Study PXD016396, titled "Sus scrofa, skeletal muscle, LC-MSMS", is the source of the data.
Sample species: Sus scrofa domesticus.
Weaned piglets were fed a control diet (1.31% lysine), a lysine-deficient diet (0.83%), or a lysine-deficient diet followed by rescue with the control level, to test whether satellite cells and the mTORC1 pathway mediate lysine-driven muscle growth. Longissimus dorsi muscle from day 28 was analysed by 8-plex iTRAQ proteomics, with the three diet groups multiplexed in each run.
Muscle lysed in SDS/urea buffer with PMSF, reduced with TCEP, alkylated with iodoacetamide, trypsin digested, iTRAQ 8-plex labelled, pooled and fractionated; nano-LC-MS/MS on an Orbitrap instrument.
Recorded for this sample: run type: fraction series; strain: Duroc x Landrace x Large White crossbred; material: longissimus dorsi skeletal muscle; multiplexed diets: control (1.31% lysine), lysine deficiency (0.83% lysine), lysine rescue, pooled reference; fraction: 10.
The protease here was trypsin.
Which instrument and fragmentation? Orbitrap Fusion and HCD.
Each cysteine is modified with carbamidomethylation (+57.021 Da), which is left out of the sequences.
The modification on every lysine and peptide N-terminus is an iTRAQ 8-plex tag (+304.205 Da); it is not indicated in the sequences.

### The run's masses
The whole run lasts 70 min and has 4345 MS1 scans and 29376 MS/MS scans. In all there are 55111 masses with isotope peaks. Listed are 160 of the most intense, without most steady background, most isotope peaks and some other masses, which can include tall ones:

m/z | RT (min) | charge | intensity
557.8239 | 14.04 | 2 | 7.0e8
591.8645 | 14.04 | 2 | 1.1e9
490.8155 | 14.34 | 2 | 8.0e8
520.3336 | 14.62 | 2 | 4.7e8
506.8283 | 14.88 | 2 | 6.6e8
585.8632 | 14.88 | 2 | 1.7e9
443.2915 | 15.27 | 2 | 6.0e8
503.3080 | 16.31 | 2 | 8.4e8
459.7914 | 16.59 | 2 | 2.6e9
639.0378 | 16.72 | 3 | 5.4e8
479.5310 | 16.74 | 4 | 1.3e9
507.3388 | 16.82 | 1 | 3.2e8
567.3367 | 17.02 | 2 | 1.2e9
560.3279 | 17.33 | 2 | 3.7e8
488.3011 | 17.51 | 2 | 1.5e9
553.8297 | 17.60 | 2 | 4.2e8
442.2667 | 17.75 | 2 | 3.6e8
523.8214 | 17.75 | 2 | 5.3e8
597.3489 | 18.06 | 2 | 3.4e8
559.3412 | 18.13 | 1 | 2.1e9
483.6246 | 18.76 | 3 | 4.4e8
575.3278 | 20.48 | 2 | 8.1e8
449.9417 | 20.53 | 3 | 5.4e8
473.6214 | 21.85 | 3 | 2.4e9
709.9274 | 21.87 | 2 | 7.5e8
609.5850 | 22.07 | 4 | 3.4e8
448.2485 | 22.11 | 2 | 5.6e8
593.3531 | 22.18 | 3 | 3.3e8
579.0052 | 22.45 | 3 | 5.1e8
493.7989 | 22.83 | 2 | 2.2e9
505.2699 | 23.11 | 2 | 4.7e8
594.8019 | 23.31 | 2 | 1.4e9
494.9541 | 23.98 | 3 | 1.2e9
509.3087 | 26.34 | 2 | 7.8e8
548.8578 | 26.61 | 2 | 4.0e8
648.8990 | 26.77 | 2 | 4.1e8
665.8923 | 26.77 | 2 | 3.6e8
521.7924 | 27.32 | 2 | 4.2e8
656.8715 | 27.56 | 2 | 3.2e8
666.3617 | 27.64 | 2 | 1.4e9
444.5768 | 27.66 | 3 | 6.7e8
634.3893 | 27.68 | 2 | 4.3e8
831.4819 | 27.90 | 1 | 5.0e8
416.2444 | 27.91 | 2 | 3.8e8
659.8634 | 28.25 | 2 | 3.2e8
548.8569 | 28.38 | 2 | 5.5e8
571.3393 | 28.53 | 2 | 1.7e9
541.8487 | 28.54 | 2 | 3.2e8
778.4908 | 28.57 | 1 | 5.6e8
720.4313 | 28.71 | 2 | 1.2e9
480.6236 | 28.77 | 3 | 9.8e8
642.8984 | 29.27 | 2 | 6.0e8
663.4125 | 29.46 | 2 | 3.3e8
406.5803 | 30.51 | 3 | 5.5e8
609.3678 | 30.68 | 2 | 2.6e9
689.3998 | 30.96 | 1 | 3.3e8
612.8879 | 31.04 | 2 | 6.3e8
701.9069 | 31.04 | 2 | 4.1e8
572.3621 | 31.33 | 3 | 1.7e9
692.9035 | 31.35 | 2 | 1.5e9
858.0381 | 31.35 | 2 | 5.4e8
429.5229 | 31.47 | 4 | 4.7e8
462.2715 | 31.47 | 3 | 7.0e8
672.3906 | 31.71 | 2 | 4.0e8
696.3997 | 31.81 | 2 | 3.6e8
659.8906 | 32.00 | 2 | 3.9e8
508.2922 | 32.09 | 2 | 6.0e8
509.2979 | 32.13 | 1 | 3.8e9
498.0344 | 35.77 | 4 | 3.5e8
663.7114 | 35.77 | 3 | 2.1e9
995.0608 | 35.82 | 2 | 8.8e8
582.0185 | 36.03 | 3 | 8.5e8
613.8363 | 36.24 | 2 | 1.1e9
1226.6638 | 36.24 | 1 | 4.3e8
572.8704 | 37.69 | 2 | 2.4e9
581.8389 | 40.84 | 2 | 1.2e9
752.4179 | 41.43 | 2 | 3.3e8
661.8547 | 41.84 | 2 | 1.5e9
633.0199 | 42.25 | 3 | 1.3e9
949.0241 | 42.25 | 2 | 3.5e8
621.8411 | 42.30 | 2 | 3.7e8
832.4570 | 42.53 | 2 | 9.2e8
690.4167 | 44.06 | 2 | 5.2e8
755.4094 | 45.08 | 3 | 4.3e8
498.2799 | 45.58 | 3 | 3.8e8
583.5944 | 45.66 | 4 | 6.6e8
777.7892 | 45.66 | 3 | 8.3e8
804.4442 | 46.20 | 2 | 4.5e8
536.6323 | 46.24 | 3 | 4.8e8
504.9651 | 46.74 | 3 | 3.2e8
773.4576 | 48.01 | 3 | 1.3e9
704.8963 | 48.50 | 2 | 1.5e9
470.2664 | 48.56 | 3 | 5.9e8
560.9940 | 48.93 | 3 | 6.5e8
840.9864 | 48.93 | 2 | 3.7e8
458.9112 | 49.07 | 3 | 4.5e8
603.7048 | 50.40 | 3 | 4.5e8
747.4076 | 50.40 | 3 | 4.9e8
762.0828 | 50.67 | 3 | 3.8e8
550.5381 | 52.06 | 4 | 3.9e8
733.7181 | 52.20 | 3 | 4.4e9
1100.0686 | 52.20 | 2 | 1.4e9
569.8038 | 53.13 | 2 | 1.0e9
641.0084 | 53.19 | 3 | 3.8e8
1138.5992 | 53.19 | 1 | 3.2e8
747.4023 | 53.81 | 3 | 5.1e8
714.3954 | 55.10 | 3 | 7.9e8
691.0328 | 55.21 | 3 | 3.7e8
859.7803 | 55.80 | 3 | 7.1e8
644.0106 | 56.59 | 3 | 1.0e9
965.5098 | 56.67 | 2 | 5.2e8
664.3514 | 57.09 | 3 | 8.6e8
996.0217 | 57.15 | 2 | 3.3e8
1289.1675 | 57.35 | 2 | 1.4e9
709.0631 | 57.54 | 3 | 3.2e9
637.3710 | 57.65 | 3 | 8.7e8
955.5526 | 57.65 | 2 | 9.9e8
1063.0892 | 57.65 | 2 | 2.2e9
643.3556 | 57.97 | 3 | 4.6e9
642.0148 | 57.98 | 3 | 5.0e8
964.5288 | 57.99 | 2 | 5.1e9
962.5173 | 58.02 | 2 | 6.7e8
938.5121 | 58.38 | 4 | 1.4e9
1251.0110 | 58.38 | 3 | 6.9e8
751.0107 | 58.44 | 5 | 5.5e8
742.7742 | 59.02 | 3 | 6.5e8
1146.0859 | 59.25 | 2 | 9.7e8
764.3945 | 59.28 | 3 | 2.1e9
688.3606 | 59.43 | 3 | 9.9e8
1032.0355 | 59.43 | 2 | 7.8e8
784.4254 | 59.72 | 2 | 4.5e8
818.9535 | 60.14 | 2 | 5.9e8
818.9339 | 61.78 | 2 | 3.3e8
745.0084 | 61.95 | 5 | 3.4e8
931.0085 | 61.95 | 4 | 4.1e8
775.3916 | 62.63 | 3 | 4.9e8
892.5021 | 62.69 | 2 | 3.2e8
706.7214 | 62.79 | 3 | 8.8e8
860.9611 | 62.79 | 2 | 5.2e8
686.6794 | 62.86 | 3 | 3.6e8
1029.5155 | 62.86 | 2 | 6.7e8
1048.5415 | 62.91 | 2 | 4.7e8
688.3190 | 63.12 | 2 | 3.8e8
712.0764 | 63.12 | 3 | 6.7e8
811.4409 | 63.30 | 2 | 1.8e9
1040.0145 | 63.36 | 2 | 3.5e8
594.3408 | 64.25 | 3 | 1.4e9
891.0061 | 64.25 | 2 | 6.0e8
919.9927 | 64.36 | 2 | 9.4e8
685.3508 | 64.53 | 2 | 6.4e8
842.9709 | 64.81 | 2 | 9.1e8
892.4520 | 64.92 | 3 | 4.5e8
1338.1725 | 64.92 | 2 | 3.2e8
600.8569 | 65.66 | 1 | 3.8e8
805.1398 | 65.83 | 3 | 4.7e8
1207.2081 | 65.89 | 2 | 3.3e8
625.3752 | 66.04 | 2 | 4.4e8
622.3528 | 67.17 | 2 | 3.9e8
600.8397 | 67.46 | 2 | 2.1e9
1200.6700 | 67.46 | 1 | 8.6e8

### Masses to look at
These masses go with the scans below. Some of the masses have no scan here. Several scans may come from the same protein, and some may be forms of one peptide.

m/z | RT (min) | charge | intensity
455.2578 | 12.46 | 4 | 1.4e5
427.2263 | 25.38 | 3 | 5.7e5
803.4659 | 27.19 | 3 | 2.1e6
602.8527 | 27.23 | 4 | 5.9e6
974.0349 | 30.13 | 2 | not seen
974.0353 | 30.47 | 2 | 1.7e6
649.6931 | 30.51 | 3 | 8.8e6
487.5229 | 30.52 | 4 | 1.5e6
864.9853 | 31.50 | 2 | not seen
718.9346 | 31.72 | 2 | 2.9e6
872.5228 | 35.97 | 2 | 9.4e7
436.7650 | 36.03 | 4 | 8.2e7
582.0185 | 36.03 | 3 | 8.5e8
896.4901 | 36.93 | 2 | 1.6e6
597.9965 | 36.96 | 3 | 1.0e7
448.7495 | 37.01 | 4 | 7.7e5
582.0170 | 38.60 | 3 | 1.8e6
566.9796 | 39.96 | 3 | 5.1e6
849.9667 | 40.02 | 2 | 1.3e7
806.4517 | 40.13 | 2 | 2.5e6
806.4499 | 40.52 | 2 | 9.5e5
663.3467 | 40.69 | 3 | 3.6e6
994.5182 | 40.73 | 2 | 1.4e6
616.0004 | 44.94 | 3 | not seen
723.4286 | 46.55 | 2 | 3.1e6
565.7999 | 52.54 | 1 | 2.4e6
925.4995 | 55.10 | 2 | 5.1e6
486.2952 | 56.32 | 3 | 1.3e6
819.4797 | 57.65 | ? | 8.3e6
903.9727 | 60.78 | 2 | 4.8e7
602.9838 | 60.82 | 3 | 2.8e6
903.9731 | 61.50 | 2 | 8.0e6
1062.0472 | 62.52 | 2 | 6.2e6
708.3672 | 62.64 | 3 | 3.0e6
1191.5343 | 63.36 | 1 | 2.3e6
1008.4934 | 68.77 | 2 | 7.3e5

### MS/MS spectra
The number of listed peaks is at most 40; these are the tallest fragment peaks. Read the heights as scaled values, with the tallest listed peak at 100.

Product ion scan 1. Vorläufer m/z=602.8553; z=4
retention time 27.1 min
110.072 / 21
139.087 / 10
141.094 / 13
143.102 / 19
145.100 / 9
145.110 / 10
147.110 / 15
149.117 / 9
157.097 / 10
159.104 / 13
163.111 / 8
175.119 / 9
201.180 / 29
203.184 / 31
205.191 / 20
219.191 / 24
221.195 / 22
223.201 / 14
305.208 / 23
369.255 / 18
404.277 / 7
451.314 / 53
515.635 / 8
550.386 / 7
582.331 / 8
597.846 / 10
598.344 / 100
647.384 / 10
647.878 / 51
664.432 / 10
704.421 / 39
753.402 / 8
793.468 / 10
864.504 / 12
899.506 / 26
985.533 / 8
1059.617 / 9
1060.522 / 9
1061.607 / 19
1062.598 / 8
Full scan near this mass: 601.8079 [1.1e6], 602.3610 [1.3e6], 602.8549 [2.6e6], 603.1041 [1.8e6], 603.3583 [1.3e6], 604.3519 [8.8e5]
Putative peptide: KTQNDVLHAENVK (prob. 99%)
Peak annotations: Imm-H at 110.072 | b1++ at 369.255 | y1+ at 451.314 | b8+++ at 515.635 | y2+ at 550.386 | b10+++ at 582.331 | b5++ at 598.344 | b6++ at 647.878 | y3+ at 664.432 | b7++ at 704.421 | y4+ at 793.468 | y5+ at 864.504

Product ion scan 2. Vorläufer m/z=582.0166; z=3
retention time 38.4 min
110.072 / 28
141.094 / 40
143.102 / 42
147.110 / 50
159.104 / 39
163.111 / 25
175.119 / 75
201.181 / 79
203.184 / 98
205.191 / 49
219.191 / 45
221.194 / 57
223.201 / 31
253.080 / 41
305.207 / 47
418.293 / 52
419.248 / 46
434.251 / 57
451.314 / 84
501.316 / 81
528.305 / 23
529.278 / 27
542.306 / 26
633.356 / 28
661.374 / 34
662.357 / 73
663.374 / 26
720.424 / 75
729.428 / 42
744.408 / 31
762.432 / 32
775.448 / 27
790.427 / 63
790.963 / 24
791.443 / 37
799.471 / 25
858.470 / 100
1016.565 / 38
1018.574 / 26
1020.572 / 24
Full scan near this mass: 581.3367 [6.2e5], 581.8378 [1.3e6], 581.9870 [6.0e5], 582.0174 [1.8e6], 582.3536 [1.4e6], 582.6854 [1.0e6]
Putative peptide: NWRPPQPIK (prob. 90%)
Peak annotations: b1+ at 419.248 | y1+ at 451.314 | b6++ at 542.306 | b3-NH3+ at 744.408

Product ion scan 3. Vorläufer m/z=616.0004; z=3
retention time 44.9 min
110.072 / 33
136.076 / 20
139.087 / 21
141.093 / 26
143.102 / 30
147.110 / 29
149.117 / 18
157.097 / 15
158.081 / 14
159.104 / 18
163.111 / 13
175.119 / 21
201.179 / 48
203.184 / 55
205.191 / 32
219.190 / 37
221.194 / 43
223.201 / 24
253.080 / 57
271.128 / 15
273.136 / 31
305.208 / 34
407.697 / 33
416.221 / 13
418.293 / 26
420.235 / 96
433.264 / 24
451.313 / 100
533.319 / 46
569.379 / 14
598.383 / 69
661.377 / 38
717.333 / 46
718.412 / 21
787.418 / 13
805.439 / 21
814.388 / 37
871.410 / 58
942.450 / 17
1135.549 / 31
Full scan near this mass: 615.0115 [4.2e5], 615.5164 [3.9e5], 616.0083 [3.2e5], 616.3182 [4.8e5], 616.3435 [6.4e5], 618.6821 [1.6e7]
Putative peptide: DIQGSSQDIFK (prob. 90%)
Peak annotations: b1+ at 420.235 | y1+ at 451.313 | b2+ at 533.319 | y2+ at 598.383 | b3+ at 661.377 | b4+ at 718.412 | b5-H2O+ at 787.418 | b5+ at 805.439 | b8+ at 1135.549

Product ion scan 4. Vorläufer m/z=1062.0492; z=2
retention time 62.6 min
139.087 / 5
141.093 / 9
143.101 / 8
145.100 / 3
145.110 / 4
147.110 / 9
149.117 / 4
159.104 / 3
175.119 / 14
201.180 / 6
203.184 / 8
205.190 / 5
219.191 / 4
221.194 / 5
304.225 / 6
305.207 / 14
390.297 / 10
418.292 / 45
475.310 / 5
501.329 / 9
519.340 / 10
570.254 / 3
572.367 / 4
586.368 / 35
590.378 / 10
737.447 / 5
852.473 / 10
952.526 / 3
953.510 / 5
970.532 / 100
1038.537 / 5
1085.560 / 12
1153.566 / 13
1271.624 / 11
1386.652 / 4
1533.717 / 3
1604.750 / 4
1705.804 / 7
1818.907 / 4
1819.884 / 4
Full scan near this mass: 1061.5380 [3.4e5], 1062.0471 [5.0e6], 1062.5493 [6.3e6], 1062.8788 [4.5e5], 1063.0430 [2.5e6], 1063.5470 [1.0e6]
Putative peptide: ITAFDADDPATDNALLR (prob. 99%)
Peak annotations: y1+ at 175.119 | a1+ at 390.297 | b1+ at 418.292 | b2-H2O+ at 501.329 | b2+ at 519.340 | int. PATDNA at 570.254 | b3-H2O+ at 572.367 | y5+ at 586.368 | b3+ at 590.378 | b4+ at 737.447 | b5+ at 852.473 | y9-H2O+ at 952.526 | y9-NH3+ at 953.510 | y9+ at 970.532 | b7+ at 1038.537 | y10+ at 1085.560 | b8+ at 1153.566 | y12+ at 1271.624 | y13+ at 1386.652 | y14+ at 1533.717 | y15+ at 1604.750 | y16+ at 1705.804

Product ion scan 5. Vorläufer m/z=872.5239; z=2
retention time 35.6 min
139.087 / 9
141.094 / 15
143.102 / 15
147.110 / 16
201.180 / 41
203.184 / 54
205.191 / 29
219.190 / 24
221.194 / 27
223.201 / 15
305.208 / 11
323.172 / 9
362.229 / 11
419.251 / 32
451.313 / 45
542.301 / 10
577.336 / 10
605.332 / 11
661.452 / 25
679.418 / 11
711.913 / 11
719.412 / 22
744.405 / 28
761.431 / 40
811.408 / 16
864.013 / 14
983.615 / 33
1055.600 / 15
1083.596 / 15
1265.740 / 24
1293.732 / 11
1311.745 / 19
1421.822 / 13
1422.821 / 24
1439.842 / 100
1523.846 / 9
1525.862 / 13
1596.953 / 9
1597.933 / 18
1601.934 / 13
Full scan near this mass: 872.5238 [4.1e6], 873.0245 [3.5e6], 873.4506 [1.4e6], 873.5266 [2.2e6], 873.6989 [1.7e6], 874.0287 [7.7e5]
The same neutral mass as scan 2, at another charge, but 3 min earlier. Recurring here: that scan's b1+, b6++ and y1+.
Putative peptide: NWRPPQPIK (prob. 98%)
Peak annotations: tag ion at 305.208 | int. PPQ at 323.172 | b1+ at 419.251 | y1+ at 451.313 | b6++ at 542.301 | a2+ at 577.336 | b2+ at 605.332 | y3+ at 661.452 | b3-NH3+ at 744.405 | b3+ at 761.431 | precursor-NH3++ at 864.013 | y6+ at 983.615 | a6+ at 1055.600 | b6+ at 1083.596 | a8+ at 1265.740 | b8+ at 1293.732

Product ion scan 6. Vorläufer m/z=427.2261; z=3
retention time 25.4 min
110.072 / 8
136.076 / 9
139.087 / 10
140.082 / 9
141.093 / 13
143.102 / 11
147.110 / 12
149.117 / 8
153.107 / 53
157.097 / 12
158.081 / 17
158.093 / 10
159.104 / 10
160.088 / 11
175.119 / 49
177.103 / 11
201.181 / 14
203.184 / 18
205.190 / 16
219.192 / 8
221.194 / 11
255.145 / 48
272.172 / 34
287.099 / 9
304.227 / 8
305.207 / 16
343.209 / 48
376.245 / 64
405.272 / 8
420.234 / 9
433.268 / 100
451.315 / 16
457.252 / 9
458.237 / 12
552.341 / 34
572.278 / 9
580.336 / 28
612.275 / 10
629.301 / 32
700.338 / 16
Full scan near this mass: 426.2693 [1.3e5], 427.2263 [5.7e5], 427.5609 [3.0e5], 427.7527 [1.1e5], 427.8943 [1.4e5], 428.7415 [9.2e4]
Putative peptide: none found

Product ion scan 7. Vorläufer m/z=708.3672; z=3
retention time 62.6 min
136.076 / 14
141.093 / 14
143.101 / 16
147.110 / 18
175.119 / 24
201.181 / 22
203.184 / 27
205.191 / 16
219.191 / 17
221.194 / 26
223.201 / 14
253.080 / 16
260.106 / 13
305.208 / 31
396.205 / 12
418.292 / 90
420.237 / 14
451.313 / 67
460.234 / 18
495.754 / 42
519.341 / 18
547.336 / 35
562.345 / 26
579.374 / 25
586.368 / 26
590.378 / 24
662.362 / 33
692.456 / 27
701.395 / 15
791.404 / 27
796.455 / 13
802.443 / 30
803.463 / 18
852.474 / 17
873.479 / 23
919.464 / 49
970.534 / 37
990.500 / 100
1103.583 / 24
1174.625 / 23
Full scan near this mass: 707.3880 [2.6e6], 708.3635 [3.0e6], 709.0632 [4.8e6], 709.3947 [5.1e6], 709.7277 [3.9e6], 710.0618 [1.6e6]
Same neutral mass as scan 4, in a different charge state and at about the same time. Shared peaks include that scan's b2+, b3+, b5+, y1+, y5+ and y9+.
Putative peptide: ITAFDADDPATDNALLR (prob. 99%)
Peak annotations: y1+ at 175.119 | b2+ at 519.341 | y5+ at 586.368 | b3+ at 590.378 | y6+ at 701.395 | y7+ at 802.443 | b5+ at 852.474 | y8+ at 873.479 | y9+ at 970.534
Another precursor seems to contribute: IEDEQALAMQLQK, charge 3, m/z 709.06; its peaks: b2+ at 547.336 | y2+ at 579.374 | b3+ at 662.362 | y3+ at 692.456 | b4+ at 791.404 | b5+ at 919.464 | b6+ at 990.500 | b7+ at 1103.583 | b8+ at 1174.625

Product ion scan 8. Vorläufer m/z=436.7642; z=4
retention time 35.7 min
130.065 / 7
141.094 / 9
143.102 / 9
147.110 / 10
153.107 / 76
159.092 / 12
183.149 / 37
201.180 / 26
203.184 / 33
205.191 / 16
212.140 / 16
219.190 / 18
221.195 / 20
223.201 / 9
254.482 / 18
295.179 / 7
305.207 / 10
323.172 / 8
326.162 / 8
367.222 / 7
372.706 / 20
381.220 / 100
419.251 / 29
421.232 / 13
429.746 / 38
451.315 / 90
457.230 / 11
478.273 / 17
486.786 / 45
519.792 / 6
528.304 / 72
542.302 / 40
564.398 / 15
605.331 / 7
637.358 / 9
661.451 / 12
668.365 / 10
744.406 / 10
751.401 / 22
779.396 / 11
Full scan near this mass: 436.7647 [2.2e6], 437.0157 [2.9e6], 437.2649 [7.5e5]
The same neutral mass as scan 2, in a different charge state, but 3 min earlier. Recurring here: that scan's b1+, b6++ and y1+.
Putative peptide: NWRPPQPIK (prob. 99%)
Peak annotations: Imm-W at 159.092 | int. PPQ at 323.172 | b3-NH3++ at 372.706 | b3++ at 381.220 | b1+ at 419.251 | b4-NH3++ at 421.232 | b4++ at 429.746 | y1+ at 451.315 | b5++ at 478.273 | b6++ at 542.302 | y2+ at 564.398 | b2+ at 605.331 | y3+ at 661.451 | b3-NH3+ at 744.406

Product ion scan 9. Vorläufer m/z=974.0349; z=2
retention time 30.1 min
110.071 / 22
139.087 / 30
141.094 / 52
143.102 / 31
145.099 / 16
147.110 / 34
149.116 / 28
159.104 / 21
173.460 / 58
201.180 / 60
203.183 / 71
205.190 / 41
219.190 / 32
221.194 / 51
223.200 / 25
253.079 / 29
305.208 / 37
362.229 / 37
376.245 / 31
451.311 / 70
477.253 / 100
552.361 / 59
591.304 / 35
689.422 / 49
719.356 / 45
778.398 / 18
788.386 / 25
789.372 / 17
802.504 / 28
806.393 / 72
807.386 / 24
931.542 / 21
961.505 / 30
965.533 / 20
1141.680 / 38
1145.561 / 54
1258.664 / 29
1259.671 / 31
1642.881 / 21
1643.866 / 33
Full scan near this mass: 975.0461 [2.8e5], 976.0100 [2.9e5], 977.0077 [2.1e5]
Putative peptide: GDNQSPIELHTK (prob. 99%)
Peak annotations: Imm-H at 110.071 | tag ion at 305.208 | b1+ at 362.229 | y1+ at 451.311 | b2+ at 477.253 | y2+ at 552.361 | b3+ at 591.304 | y3+ at 689.422 | b4+ at 719.356 | a5+ at 778.398 | b5-H2O+ at 788.386 | b5-NH3+ at 789.372 | y4+ at 802.504 | b5+ at 806.393 | y5+ at 931.542 | precursor-NH3++ at 965.533 | y7+ at 1141.680 | b8+ at 1145.561 | b9+ at 1258.664 | b9+ isotope at 1259.671

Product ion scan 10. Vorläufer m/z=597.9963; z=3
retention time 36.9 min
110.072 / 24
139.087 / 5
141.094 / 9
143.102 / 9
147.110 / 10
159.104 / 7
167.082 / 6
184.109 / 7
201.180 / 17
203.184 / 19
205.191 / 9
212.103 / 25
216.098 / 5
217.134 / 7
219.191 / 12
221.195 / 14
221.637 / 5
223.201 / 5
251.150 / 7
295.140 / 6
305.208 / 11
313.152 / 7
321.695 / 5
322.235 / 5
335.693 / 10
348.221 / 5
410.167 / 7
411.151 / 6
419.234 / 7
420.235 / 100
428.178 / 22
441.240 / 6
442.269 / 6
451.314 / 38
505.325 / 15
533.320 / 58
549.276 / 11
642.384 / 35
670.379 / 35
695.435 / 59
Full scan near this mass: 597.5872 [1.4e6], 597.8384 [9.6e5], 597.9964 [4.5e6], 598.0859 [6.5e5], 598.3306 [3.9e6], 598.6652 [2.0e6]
Putative peptide: DLHPNTDPFK (prob. 99%)
Peak annotations: Imm-H at 110.072 | int. PN-CO at 184.109 | int. PN at 212.103 | int. NT at 216.098 | int. LH at 251.150 | b3++ at 335.693 | y3++ at 348.221 | b1+ at 420.235 | int. PNTD at 428.178 | b5++ at 441.240 | y1+ at 451.314 | a2+ at 505.325 | b2+ at 533.320 | b7++ at 549.276 | a3+ at 642.384 | b3+ at 670.379 | y3+ at 695.435

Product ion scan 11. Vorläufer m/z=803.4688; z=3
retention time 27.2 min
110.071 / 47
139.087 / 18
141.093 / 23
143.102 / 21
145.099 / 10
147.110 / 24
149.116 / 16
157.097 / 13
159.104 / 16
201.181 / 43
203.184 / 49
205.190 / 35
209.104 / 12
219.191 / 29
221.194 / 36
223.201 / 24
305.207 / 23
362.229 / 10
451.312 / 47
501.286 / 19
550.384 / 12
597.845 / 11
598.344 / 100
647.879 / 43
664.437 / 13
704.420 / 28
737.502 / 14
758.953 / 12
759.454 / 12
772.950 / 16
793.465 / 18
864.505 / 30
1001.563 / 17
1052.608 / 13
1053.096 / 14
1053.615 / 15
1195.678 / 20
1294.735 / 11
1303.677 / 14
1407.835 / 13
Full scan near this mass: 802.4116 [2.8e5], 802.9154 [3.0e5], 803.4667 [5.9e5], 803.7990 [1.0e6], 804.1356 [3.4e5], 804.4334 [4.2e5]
Same neutral mass as scan 1, in a different charge state and at about the same time. Shared peaks include that scan's b5++, b6++, b7++, y1+, y2+, y4+ and y5+.
Putative peptide: KTQNDVLHAENVK (prob. 99%)
Peak annotations: Imm-H at 110.071 | int. HA at 209.104 | y1+ at 451.312 | y6++ at 501.286 | y2+ at 550.384 | b5++ at 598.344 | b6++ at 647.879 | b7++ at 704.420 | b1+ at 737.502 | b8++ at 772.950 | y4+ at 793.465 | y5+ at 864.505 | y6+ at 1001.563 | b5+ at 1195.678 | b7+ at 1407.835

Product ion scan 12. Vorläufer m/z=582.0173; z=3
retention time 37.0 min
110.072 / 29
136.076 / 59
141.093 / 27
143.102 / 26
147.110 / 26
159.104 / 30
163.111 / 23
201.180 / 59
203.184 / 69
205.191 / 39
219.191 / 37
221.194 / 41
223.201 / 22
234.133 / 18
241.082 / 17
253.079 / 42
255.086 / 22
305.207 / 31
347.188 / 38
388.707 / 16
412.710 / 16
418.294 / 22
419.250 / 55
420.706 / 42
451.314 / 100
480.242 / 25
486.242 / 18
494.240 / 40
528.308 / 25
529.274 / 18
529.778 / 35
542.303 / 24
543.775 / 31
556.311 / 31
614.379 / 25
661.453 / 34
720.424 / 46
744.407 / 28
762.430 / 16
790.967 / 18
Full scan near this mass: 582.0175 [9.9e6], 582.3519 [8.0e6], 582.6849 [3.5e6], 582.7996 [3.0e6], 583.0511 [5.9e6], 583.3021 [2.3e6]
The same precursor as scan 2. Shared peaks include scan 2's b1+, b6++ and y1+.
Putative peptide: NWRPPQPIK (prob. 90%)
Peak annotations: b1+ at 419.250 | y1+ at 451.314 | b6++ at 542.303 | y3+ at 661.453 | b3-NH3+ at 744.407

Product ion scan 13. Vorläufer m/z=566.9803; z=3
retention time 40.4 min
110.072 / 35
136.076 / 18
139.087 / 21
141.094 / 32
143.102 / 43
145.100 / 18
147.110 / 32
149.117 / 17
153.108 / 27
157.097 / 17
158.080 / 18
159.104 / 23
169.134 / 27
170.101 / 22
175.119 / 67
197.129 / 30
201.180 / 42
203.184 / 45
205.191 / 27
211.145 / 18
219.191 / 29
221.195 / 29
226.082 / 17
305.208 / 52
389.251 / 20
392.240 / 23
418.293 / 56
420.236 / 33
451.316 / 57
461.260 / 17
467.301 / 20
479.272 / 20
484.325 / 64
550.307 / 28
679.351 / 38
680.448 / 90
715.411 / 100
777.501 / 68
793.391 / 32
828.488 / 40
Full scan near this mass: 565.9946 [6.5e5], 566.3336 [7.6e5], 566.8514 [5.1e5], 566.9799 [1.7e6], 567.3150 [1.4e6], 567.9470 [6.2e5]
Putative peptide: SSAENEPPVPLVR (prob. 99%)
Peak annotations: y1+ at 175.119 | y7++ at 389.251 | b1+ at 392.240 | b2-H2O+ at 461.260 | y4-NH3+ at 467.301 | b2+ at 479.272 | y4+ at 484.325 | b3+ at 550.307 | b4+ at 679.351 | y6+ at 680.448 | y7+ at 777.501 | b5+ at 793.391

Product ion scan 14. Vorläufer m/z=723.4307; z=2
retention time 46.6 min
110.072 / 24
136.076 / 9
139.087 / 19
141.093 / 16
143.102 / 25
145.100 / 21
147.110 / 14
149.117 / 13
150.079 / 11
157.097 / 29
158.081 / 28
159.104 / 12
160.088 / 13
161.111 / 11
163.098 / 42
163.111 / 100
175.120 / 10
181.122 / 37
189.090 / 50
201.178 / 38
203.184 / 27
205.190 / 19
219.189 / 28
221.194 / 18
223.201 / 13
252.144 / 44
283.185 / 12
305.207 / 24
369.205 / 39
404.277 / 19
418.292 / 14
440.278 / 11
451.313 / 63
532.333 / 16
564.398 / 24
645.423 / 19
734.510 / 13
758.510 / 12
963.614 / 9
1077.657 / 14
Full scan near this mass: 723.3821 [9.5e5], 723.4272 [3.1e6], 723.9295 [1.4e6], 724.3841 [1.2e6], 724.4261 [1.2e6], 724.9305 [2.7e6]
Putative peptide: not identified

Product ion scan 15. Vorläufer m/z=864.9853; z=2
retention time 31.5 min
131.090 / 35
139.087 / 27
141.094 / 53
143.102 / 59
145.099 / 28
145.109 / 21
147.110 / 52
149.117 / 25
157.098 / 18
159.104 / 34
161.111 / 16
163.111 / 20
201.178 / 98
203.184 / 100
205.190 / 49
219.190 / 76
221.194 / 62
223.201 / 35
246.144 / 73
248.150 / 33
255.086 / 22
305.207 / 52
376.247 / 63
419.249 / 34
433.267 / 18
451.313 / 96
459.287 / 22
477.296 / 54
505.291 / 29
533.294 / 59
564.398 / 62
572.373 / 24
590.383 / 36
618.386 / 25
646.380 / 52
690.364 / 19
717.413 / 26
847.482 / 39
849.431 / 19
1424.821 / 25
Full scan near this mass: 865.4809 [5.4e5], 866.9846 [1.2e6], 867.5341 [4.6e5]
Putative peptide: AEGAGPQYVTK (prob. 90%)
Peak annotations: b1+ at 376.247 | y1+ at 451.313 | a2+ at 477.296 | b2+ at 505.291 | b5+ at 690.364

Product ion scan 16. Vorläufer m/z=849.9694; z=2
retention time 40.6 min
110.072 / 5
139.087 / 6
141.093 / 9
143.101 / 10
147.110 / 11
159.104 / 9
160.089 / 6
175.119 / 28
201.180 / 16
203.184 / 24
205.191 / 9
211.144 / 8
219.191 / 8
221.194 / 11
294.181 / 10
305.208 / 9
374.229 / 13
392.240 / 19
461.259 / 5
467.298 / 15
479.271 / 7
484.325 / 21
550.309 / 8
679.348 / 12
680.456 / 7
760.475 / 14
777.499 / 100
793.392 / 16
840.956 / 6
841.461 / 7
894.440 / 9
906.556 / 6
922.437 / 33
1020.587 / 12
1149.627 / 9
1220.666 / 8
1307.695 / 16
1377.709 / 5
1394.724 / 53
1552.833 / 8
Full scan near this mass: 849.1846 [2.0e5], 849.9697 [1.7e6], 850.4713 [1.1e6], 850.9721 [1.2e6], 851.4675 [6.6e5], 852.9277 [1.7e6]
Same neutral mass as scan 13, in a different charge state and at about the same time. The peaks in common include that scan's b2+, b3+, b4+, b5+, y1+, y4+, y6+ and y7+.
Putative peptide: SSAENEPPVPLVR (prob. 99%)
Peak annotations: y1+ at 175.119 | int. PL at 211.144 | int. PPV at 294.181 | b1+ at 392.240 | b2-H2O+ at 461.259 | y4-NH3+ at 467.298 | b2+ at 479.271 | y4+ at 484.325 | b3+ at 550.309 | b4+ at 679.348 | y6+ at 680.456 | y7-NH3+ at 760.475 | y7+ at 777.499 | b5+ at 793.392 | precursor-H2O++ at 840.956 | precursor-NH3++ at 841.461 | y8+ at 906.556 | b6+ at 922.437 | y9+ at 1020.587 | y10+ at 1149.627 | y11+ at 1220.666 | y12+ at 1307.695

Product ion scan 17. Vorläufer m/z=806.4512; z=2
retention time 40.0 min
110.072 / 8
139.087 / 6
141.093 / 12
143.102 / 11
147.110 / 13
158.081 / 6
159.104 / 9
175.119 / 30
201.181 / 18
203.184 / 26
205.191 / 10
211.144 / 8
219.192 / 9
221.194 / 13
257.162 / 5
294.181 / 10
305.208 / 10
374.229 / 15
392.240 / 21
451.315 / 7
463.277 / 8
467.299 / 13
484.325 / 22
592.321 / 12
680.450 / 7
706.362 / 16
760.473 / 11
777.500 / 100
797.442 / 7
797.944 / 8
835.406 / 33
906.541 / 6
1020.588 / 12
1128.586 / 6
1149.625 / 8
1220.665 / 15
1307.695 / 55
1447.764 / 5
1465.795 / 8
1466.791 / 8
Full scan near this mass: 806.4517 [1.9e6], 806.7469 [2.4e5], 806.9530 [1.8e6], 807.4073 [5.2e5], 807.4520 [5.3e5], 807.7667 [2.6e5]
Against scan 13, this peptide measures about 87.03 Da lighter. The peaks in common include that scan's b1+, y1+, y4+, y6+ and y7+. Moved by the same mass: scan 13's b3+ to 463.277 (b2+ here), b4+ to 592.321 (b3+ here), b5+ to 706.362 (b4+ here).
Putative peptide: SAENEPPVPLVR (prob. 99%)
Peak annotations: y1+ at 175.119 | int. PL at 211.144 | y2-NH3+ at 257.162 | int. PPV at 294.181 | b1+ at 392.240 | b2+ at 463.277 | y4-NH3+ at 467.299 | y4+ at 484.325 | b3+ at 592.321 | y6+ at 680.450 | b4+ at 706.362 | y7-NH3+ at 760.473 | y7+ at 777.500 | precursor-H2O++ at 797.442 | precursor-NH3++ at 797.944 | b5+ at 835.406 | y8+ at 906.541 | y9+ at 1020.588 | b8+ at 1128.586 | y10+ at 1149.625 | y11+ at 1220.665

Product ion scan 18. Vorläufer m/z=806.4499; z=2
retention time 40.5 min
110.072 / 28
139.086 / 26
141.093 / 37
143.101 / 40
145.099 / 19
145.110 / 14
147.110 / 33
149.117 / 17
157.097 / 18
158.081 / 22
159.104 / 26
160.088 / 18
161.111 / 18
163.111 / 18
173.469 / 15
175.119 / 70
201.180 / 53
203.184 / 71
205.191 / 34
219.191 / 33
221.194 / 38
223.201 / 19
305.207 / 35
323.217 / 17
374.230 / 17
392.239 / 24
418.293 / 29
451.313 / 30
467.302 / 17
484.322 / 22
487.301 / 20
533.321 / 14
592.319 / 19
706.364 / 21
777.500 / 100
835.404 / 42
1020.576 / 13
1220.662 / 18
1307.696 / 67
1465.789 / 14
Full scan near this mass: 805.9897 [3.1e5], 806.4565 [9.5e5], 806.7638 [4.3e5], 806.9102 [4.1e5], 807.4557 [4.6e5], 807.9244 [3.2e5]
Same precursor as scan 17 and at about the same time. Recurring here: that scan's b3+, b4+, b5+, y1+, y4+, y7+, y9+ and y11+.
Putative peptide: SAENEPPVPLVR (prob. 99%)
Peak annotations: y1+ at 175.119 | b1+ at 392.239 | y4-NH3+ at 467.302 | y4+ at 484.322 | b3+ at 592.319 | b4+ at 706.364 | y7+ at 777.500 | b5+ at 835.404 | y9+ at 1020.576 | y11+ at 1220.662

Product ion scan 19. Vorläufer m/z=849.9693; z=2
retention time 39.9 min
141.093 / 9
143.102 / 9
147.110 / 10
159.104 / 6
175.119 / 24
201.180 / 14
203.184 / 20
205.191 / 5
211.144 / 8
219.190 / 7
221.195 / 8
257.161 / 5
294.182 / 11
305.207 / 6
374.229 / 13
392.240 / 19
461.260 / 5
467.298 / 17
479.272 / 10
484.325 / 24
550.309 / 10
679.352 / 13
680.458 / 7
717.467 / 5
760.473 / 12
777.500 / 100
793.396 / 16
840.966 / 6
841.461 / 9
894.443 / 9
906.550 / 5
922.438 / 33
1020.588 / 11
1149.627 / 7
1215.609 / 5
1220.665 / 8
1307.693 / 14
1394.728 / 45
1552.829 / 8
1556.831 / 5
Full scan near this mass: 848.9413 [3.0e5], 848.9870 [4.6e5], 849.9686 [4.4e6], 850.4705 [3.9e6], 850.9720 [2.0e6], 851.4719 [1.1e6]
Same precursor as scan 16. Recurring here: scan 16's y4+, y6+, y7+, y8+, y9+, y10+, y11+ and y12+.
Putative peptide: SSAENEPPVPLVR (prob. 99%)
Peak annotations: y1+ at 175.119 | int. PL at 211.144 | y2-NH3+ at 257.161 | int. PPV at 294.182 | b1+ at 392.240 | b2-H2O+ at 461.260 | y4-NH3+ at 467.298 | b2+ at 479.272 | y4+ at 484.325 | b3+ at 550.309 | b4+ at 679.352 | y6+ at 680.458 | y7-NH3+ at 760.473 | y7+ at 777.500 | b5+ at 793.396 | precursor-H2O++ at 840.966 | precursor-NH3++ at 841.461 | a6+ at 894.443 | y8+ at 906.550 | b6+ at 922.438 | y9+ at 1020.588 | y10+ at 1149.627 | b9+ at 1215.609 | y11+ at 1220.665 | y12+ at 1307.693

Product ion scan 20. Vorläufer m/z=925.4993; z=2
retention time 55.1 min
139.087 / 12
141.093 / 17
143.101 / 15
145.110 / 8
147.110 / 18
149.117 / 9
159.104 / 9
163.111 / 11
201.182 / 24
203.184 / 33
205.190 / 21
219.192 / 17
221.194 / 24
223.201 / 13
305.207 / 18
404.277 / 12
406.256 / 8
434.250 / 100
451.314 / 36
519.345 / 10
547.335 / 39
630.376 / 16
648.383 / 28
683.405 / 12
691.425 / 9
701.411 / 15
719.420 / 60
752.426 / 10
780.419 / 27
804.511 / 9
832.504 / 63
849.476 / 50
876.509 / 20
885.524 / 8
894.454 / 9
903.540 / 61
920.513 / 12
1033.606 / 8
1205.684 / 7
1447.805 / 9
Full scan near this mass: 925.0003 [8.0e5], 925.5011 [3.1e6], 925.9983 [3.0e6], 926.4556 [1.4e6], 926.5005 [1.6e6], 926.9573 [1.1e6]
Putative peptide: no confident match

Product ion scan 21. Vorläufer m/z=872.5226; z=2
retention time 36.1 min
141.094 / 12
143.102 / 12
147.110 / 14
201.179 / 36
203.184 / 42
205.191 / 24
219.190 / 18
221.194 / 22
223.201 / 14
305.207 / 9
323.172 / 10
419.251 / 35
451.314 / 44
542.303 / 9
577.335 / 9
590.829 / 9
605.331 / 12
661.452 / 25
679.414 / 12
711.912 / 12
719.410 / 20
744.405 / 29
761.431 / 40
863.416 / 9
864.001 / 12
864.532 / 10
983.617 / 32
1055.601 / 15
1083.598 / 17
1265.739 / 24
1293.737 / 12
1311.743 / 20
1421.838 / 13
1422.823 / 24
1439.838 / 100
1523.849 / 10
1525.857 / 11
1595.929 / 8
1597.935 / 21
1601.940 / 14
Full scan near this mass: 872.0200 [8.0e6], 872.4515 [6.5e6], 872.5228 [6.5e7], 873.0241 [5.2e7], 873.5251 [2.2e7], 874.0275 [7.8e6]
Same neutral mass as scan 12, in a different charge state. Recurring here: scan 12's b1+, b6++, y1+ and y3+.
Putative peptide: NWRPPQPIK (prob. 99%)
Peak annotations: int. PPQ at 323.172 | b1+ at 419.251 | y1+ at 451.314 | b6++ at 542.303 | a2+ at 577.335 | b7++ at 590.829 | b2+ at 605.331 | y3+ at 661.452 | b3-NH3+ at 744.405 | b3+ at 761.431 | precursor-NH3++ at 864.001 | y6+ at 983.617 | a6+ at 1055.601 | b6+ at 1083.598 | a8+ at 1265.739 | b8+ at 1293.737

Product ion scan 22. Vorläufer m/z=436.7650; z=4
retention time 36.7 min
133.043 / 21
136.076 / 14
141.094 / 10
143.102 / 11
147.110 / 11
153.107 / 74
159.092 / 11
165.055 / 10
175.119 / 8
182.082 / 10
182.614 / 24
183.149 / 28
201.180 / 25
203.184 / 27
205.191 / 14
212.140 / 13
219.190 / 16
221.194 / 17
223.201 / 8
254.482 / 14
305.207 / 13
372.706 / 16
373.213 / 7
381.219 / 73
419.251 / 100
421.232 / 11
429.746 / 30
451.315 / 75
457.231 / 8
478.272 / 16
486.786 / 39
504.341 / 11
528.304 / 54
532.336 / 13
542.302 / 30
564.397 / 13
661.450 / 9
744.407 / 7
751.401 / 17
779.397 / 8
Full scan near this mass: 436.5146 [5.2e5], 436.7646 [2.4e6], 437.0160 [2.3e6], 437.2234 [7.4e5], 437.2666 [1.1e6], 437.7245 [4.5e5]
The same neutral mass as scan 21, at another charge. The peaks in common include scan 21's b1+, b6++, y1+ and y3+.
Putative peptide: NWRPPQPIK (prob. 99%)
Peak annotations: Imm-W at 159.092 | b3-NH3++ at 372.706 | b3++ at 381.219 | b1+ at 419.251 | b4-NH3++ at 421.232 | b4++ at 429.746 | y1+ at 451.315 | b5++ at 478.272 | b6++ at 542.302 | y2+ at 564.397 | y3+ at 661.450 | b3-NH3+ at 744.407

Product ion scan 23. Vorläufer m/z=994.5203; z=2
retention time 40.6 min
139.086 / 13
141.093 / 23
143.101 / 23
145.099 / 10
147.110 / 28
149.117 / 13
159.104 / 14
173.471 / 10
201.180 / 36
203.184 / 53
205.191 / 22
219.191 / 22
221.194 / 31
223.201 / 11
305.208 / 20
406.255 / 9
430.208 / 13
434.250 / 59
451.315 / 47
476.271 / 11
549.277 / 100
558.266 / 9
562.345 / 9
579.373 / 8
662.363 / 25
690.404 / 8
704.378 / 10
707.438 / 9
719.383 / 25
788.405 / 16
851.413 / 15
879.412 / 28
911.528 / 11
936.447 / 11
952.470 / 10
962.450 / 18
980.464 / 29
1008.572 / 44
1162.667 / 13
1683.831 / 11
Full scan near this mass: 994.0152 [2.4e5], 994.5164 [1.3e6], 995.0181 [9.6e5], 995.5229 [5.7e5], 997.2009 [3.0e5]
Putative peptide: EDLGCTPGFQQK (prob. 99%)
Peak annotations: tag ion at 305.208 | a1+ at 406.255 | int. PGFQ at 430.208 | b1+ at 434.250 | y1+ at 451.315 | b2+ at 549.277 | int. PGFQQ at 558.266 | y2-NH3+ at 562.345 | y2+ at 579.373 | b3+ at 662.363 | y3-NH3+ at 690.404 | y3+ at 707.438 | b4+ at 719.383 | a5+ at 851.413 | b5+ at 879.412 | y5+ at 911.528 | a6+ at 952.470 | b6-H2O+ at 962.450 | b6+ at 980.464 | y6+ at 1008.572

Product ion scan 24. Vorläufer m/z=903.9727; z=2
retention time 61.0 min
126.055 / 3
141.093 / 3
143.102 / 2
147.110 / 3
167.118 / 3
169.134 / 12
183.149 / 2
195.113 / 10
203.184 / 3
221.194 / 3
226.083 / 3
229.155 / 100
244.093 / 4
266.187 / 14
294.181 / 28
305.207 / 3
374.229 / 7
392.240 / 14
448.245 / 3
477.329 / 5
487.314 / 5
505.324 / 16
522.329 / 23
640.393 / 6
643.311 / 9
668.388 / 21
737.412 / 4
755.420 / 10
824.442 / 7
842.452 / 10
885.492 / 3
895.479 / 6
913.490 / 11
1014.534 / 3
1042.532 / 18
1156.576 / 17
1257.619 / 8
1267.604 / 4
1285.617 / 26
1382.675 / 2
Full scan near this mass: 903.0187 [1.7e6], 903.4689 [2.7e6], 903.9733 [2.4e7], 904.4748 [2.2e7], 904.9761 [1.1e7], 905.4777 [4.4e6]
Putative peptide: SLYSSAENEPPVPL (prob. 99%)
Peak annotations: int. PP-CO at 167.118 | int. PP at 195.113 | int. EN-H2O at 226.083 | y2+ at 229.155 | int. EN at 244.093 | int. PPV at 294.181 | b1+ at 392.240 | a2+ at 477.329 | b2-H2O+ at 487.314 | b2+ at 505.324 | y5+ at 522.329 | a3+ at 640.393 | b3+ at 668.388 | b4-H2O+ at 737.412 | b4+ at 755.420 | b5-H2O+ at 824.442 | b5+ at 842.452 | a6+ at 885.492 | b6+ at 913.490 | a7+ at 1014.534 | b7+ at 1042.532 | b8+ at 1156.576 | a9+ at 1257.619 | b9-H2O+ at 1267.604 | b9+ at 1285.617 | b10+ at 1382.675

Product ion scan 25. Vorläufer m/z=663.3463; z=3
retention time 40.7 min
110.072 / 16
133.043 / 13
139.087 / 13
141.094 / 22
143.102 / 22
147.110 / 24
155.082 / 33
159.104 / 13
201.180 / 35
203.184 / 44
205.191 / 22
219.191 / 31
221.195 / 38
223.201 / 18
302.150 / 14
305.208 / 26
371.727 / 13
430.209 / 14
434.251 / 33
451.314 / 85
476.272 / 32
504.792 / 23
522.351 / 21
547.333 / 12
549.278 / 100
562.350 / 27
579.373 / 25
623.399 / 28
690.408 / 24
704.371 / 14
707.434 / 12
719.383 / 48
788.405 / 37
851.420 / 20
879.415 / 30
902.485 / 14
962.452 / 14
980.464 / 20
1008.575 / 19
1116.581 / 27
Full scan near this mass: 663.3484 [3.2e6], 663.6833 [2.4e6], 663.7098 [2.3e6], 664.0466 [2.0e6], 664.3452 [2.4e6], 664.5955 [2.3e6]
Same neutral mass as scan 23, at another charge and at about the same time. The peaks in common include that scan's b2+, b4+, b5+, b6+, y1+, y2+, y3+ and y6+.
Putative peptide: EDLGCTPGFQQK (prob. 99%)
Peak annotations: Imm-C(cam) at 133.043 | int. PG at 155.082 | int. PGF at 302.150 | int. PGFQ at 430.209 | b1+ at 434.251 | y1+ at 451.314 | y6++ at 504.792 | b2+ at 549.278 | y2-NH3+ at 562.350 | y2+ at 579.373 | y3-NH3+ at 690.408 | y3+ at 707.434 | b4+ at 719.383 | a5+ at 851.420 | b5+ at 879.415 | b6-H2O+ at 962.452 | b6+ at 980.464 | y6+ at 1008.575

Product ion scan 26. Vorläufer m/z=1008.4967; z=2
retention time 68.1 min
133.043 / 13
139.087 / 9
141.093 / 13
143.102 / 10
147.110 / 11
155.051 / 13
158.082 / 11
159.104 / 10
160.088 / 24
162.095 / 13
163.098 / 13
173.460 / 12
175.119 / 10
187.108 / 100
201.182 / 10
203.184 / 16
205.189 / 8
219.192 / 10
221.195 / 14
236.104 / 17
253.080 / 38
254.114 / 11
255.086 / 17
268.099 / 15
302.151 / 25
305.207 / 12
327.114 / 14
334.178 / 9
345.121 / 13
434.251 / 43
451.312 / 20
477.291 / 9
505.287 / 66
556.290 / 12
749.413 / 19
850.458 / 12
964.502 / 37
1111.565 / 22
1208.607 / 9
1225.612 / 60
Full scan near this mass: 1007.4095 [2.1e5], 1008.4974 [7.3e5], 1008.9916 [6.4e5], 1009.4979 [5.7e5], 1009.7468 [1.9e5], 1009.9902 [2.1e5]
Putative peptide: EAPFTNFNPSCLFPA (prob. 99%)
Peak annotations: Imm-C(cam) at 133.043 | y2+ at 187.108 | int. PSC-H2O at 327.114 | y3+ at 334.178 | int. PSC at 345.121 | b1+ at 434.251 | a2+ at 477.291 | b2+ at 505.287 | b4+ at 749.413 | b5+ at 850.458 | b6+ at 964.502 | b7+ at 1111.565 | b8-NH3+ at 1208.607 | b8+ at 1225.612

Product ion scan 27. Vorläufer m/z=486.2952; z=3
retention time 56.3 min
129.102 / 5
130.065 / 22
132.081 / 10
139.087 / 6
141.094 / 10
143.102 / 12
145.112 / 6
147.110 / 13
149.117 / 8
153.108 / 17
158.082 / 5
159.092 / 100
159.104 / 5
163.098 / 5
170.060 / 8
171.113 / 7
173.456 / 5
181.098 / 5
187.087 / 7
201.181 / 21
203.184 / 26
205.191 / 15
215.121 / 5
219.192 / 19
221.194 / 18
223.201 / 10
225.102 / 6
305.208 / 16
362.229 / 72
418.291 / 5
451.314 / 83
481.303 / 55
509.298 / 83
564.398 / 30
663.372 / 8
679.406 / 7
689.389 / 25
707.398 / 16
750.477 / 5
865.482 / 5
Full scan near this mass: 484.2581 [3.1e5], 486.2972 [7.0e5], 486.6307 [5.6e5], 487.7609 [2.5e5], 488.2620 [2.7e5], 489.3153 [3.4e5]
Putative peptide: GFPTWLK (prob. 80%); else anything else (prob. 20%)
Peak annotations: Imm-W at 159.092 | tag ion at 305.208 | b1+ at 362.229 | y1+ at 451.314 | a2+ at 481.303 | b2+ at 509.298 | y2+ at 564.398 | a4+ at 679.406 | b4-H2O+ at 689.389 | b4+ at 707.398 | y3+ at 750.477

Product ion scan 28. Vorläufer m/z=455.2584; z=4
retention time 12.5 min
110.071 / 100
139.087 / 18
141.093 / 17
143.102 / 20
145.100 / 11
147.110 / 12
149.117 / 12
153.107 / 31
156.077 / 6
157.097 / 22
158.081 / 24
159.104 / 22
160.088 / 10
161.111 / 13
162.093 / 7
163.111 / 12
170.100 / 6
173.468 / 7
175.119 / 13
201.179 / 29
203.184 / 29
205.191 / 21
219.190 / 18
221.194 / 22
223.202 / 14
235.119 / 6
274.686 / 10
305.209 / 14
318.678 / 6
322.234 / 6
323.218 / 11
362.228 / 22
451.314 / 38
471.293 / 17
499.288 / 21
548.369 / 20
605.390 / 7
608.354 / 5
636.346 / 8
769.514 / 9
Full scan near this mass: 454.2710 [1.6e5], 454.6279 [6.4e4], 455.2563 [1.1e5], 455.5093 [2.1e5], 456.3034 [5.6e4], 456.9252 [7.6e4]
Putative peptide: GHHPTLGEHPK (prob. 60%); else anything else (prob. 40%)
Peak annotations: Imm-H at 110.071 | y2++ at 274.686 | tag ion at 305.209 | b3++ at 318.678 | b1+ at 362.228 | y1+ at 451.314 | a2+ at 471.293 | b2+ at 499.288 | y2+ at 548.369 | a3+ at 608.354 | b3+ at 636.346

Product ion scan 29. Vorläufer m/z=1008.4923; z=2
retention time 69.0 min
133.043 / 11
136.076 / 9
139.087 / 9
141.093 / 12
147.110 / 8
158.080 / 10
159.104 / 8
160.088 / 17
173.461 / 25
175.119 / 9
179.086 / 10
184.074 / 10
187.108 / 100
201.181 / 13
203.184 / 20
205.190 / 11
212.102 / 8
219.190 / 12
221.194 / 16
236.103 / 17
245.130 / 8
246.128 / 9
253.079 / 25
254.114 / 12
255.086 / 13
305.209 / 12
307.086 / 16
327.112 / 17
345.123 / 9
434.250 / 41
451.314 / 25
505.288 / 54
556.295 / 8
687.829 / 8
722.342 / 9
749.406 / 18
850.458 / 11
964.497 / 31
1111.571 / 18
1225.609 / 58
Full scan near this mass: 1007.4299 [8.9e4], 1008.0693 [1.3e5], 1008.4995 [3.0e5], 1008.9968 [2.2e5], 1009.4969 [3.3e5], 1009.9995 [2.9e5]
The same precursor as scan 26. The peaks in common include scan 26's b1+, b2+, b4+, b5+, b6+, b7+, b8+ and y2+.
Putative peptide: EAPFTNFNPSCLFPA (prob. 99%)
Peak annotations: Imm-C(cam) at 133.043 | y2+ at 187.108 | int. NP at 212.102 | tag ion at 305.209 | int. PSC-H2O at 327.112 | int. PSC at 345.123 | b1+ at 434.250 | b2+ at 505.288 | b4+ at 749.406 | b5+ at 850.458 | b6+ at 964.497 | b7+ at 1111.571 | b8+ at 1225.609

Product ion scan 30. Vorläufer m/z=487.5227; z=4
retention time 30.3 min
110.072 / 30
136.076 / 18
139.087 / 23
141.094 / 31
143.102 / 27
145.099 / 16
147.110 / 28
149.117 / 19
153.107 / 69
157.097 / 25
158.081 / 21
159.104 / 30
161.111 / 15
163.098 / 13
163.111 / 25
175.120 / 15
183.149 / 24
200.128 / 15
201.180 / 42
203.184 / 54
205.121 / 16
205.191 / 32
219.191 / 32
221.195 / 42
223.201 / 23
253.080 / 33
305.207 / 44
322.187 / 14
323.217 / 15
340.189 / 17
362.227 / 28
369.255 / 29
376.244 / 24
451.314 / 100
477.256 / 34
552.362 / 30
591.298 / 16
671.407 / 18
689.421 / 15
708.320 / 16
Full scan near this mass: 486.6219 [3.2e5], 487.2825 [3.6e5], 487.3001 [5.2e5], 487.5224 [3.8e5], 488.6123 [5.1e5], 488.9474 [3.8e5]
The same neutral mass as scan 9, at another charge and at about the same time. Recurring here: that scan's b1+, b2+, b3+, y1+, y2+ and y3+.
Putative peptide: GDNQSPIELHTK (prob. 99%)
Peak annotations: Imm-H at 110.072 | tag ion at 305.207 | b1+ at 362.227 | y1+ at 451.314 | b2+ at 477.256 | y2+ at 552.362 | b3+ at 591.298 | y3-H2O+ at 671.407 | y3+ at 689.421

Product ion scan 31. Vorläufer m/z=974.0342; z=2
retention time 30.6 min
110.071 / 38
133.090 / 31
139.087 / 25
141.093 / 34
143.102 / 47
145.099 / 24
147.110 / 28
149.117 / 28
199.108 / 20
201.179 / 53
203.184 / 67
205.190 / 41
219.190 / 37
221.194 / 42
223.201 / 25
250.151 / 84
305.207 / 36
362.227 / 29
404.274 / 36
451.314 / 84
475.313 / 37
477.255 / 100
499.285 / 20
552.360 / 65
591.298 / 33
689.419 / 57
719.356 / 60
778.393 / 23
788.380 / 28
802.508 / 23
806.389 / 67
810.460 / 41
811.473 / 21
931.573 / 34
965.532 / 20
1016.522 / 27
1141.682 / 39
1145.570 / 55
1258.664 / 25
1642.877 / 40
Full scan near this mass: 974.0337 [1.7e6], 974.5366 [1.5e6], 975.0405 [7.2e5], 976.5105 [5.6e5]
The same precursor as scan 9 and at about the same time. Shared peaks include scan 9's b5+, b8+, b9+, y1+, y2+, y3+, y4+ and y7+.
Putative peptide: GDNQSPIELHTK (prob. 99%)
Peak annotations: Imm-H at 110.071 | b1+ at 362.227 | y1+ at 451.314 | b2+ at 477.255 | y2+ at 552.360 | b3+ at 591.298 | y3+ at 689.419 | b4+ at 719.356 | a5+ at 778.393 | b5-H2O+ at 788.380 | y4+ at 802.508 | b5+ at 806.389 | precursor-NH3++ at 965.532 | b7+ at 1016.522 | y7+ at 1141.682 | b8+ at 1145.570 | b9+ at 1258.664

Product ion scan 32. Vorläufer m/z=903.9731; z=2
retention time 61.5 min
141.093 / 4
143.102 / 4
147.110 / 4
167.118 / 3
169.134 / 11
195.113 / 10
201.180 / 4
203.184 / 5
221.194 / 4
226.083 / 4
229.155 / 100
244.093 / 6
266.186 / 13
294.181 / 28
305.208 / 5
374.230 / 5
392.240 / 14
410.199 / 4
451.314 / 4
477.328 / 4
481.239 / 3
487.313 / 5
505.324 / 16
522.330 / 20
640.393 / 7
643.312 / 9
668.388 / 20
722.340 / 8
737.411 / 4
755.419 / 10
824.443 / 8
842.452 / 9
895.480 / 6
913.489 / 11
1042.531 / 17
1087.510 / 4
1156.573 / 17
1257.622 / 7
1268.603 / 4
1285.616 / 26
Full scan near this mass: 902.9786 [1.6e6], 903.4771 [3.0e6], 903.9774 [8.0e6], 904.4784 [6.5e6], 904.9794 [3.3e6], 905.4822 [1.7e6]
The same precursor as scan 24 and at about the same time. Shared peaks include scan 24's b4+, b5+, b6+, b7+, b8+, b9+, y2+ and y5+.
Putative peptide: SLYSSAENEPPVPL (prob. 99%)
Peak annotations: int. PP-CO at 167.118 | int. PP at 195.113 | int. EN-H2O at 226.083 | y2+ at 229.155 | int. EN at 244.093 | int. PPV at 294.181 | b1+ at 392.240 | a2+ at 477.328 | b2-H2O+ at 487.313 | b2+ at 505.324 | y5+ at 522.330 | a3+ at 640.393 | b3+ at 668.388 | b4-H2O+ at 737.411 | b4+ at 755.419 | b5-H2O+ at 824.443 | b5+ at 842.452 | b6-H2O+ at 895.480 | b6+ at 913.489 | b7+ at 1042.531 | b8+ at 1156.573 | a9+ at 1257.622 | b9+ at 1285.616

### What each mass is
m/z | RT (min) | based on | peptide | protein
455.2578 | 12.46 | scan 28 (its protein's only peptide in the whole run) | GHHPTLGEHPK (uncertain) | EGF domain-specific O-linked N-acetylglucosamine transferase (A0A8D1Q4Z0), if the peptide is right (rests on one peptide)
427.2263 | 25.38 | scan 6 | unlabelled | -
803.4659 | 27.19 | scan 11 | KTQNDVLHAENVK | RDX
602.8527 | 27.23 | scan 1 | KTQNDVLHAENVK | RDX
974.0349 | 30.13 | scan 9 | GDNQSPIELHTK | CA3
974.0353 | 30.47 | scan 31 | GDNQSPIELHTK | CA3
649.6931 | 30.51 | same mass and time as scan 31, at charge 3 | GDNQSPIELHTK | CA3
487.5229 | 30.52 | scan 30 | GDNQSPIELHTK | CA3
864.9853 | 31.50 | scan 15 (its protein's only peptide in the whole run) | AEGAGPQYVTK | protein-ribulosamine 3-kinase (A0A8D1JS46) (rests on one peptide)
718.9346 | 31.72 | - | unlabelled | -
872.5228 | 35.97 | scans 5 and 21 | NWRPPQPIK | CA3
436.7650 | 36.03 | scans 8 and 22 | NWRPPQPIK | CA3
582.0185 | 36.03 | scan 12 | NWRPPQPIK | CA3
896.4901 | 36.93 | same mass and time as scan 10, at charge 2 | DLHPNTDPFK | CDH13
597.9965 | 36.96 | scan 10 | DLHPNTDPFK | CDH13
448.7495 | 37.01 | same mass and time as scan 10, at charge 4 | DLHPNTDPFK | CDH13
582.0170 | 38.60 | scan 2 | NWRPPQPIK | CA3
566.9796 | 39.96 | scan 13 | SSAENEPPVPLVR | CA3
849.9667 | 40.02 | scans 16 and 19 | SSAENEPPVPLVR | CA3
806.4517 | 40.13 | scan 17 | SAENEPPVPLVR | CA3
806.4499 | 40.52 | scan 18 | SAENEPPVPLVR | CA3
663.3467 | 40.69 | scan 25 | EDLGCTPGFQQK | CDH13
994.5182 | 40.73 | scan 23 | EDLGCTPGFQQK | CDH13
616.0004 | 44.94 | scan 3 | DIQGSSQDIFK | CDH13
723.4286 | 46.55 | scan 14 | unlabelled | -
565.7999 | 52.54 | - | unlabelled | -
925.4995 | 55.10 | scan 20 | unlabelled | -
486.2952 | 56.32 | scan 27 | GFPTWLK (uncertain) | a variant or close relative of RDX, if the peptide is right
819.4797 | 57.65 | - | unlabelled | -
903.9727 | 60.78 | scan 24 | SLYSSAENEPPVPL | CA3
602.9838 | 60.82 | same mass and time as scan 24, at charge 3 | SLYSSAENEPPVPL | CA3
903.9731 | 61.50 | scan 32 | SLYSSAENEPPVPL | CA3
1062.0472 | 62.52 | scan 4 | ITAFDADDPATDNALLR | CDH13
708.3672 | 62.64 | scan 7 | ITAFDADDPATDNALLR | CDH13
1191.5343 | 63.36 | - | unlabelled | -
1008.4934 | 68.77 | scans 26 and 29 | EAPFTNFNPSCLFPA | CA3

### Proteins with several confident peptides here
- Scans 2, 5, 8, 9, 12, 13, 16, 17, 18, 19, 21, 22, 24, 26, 29, 30, 31 and 32: 6 peptides of Carbonic anhydrase 3 (CA3, Q5S1S4). These scans cover residues 25-36, 172-186 and 227-251 of its 260 residues.
- Scans 3, 4, 7, 10, 23 and 25: 4 peptides of Cadherin-13 (CDH13, A0A8D0JU15). These scans cover residues 34-45, 127-137, 278-294 and 621-630 of its 771 residues.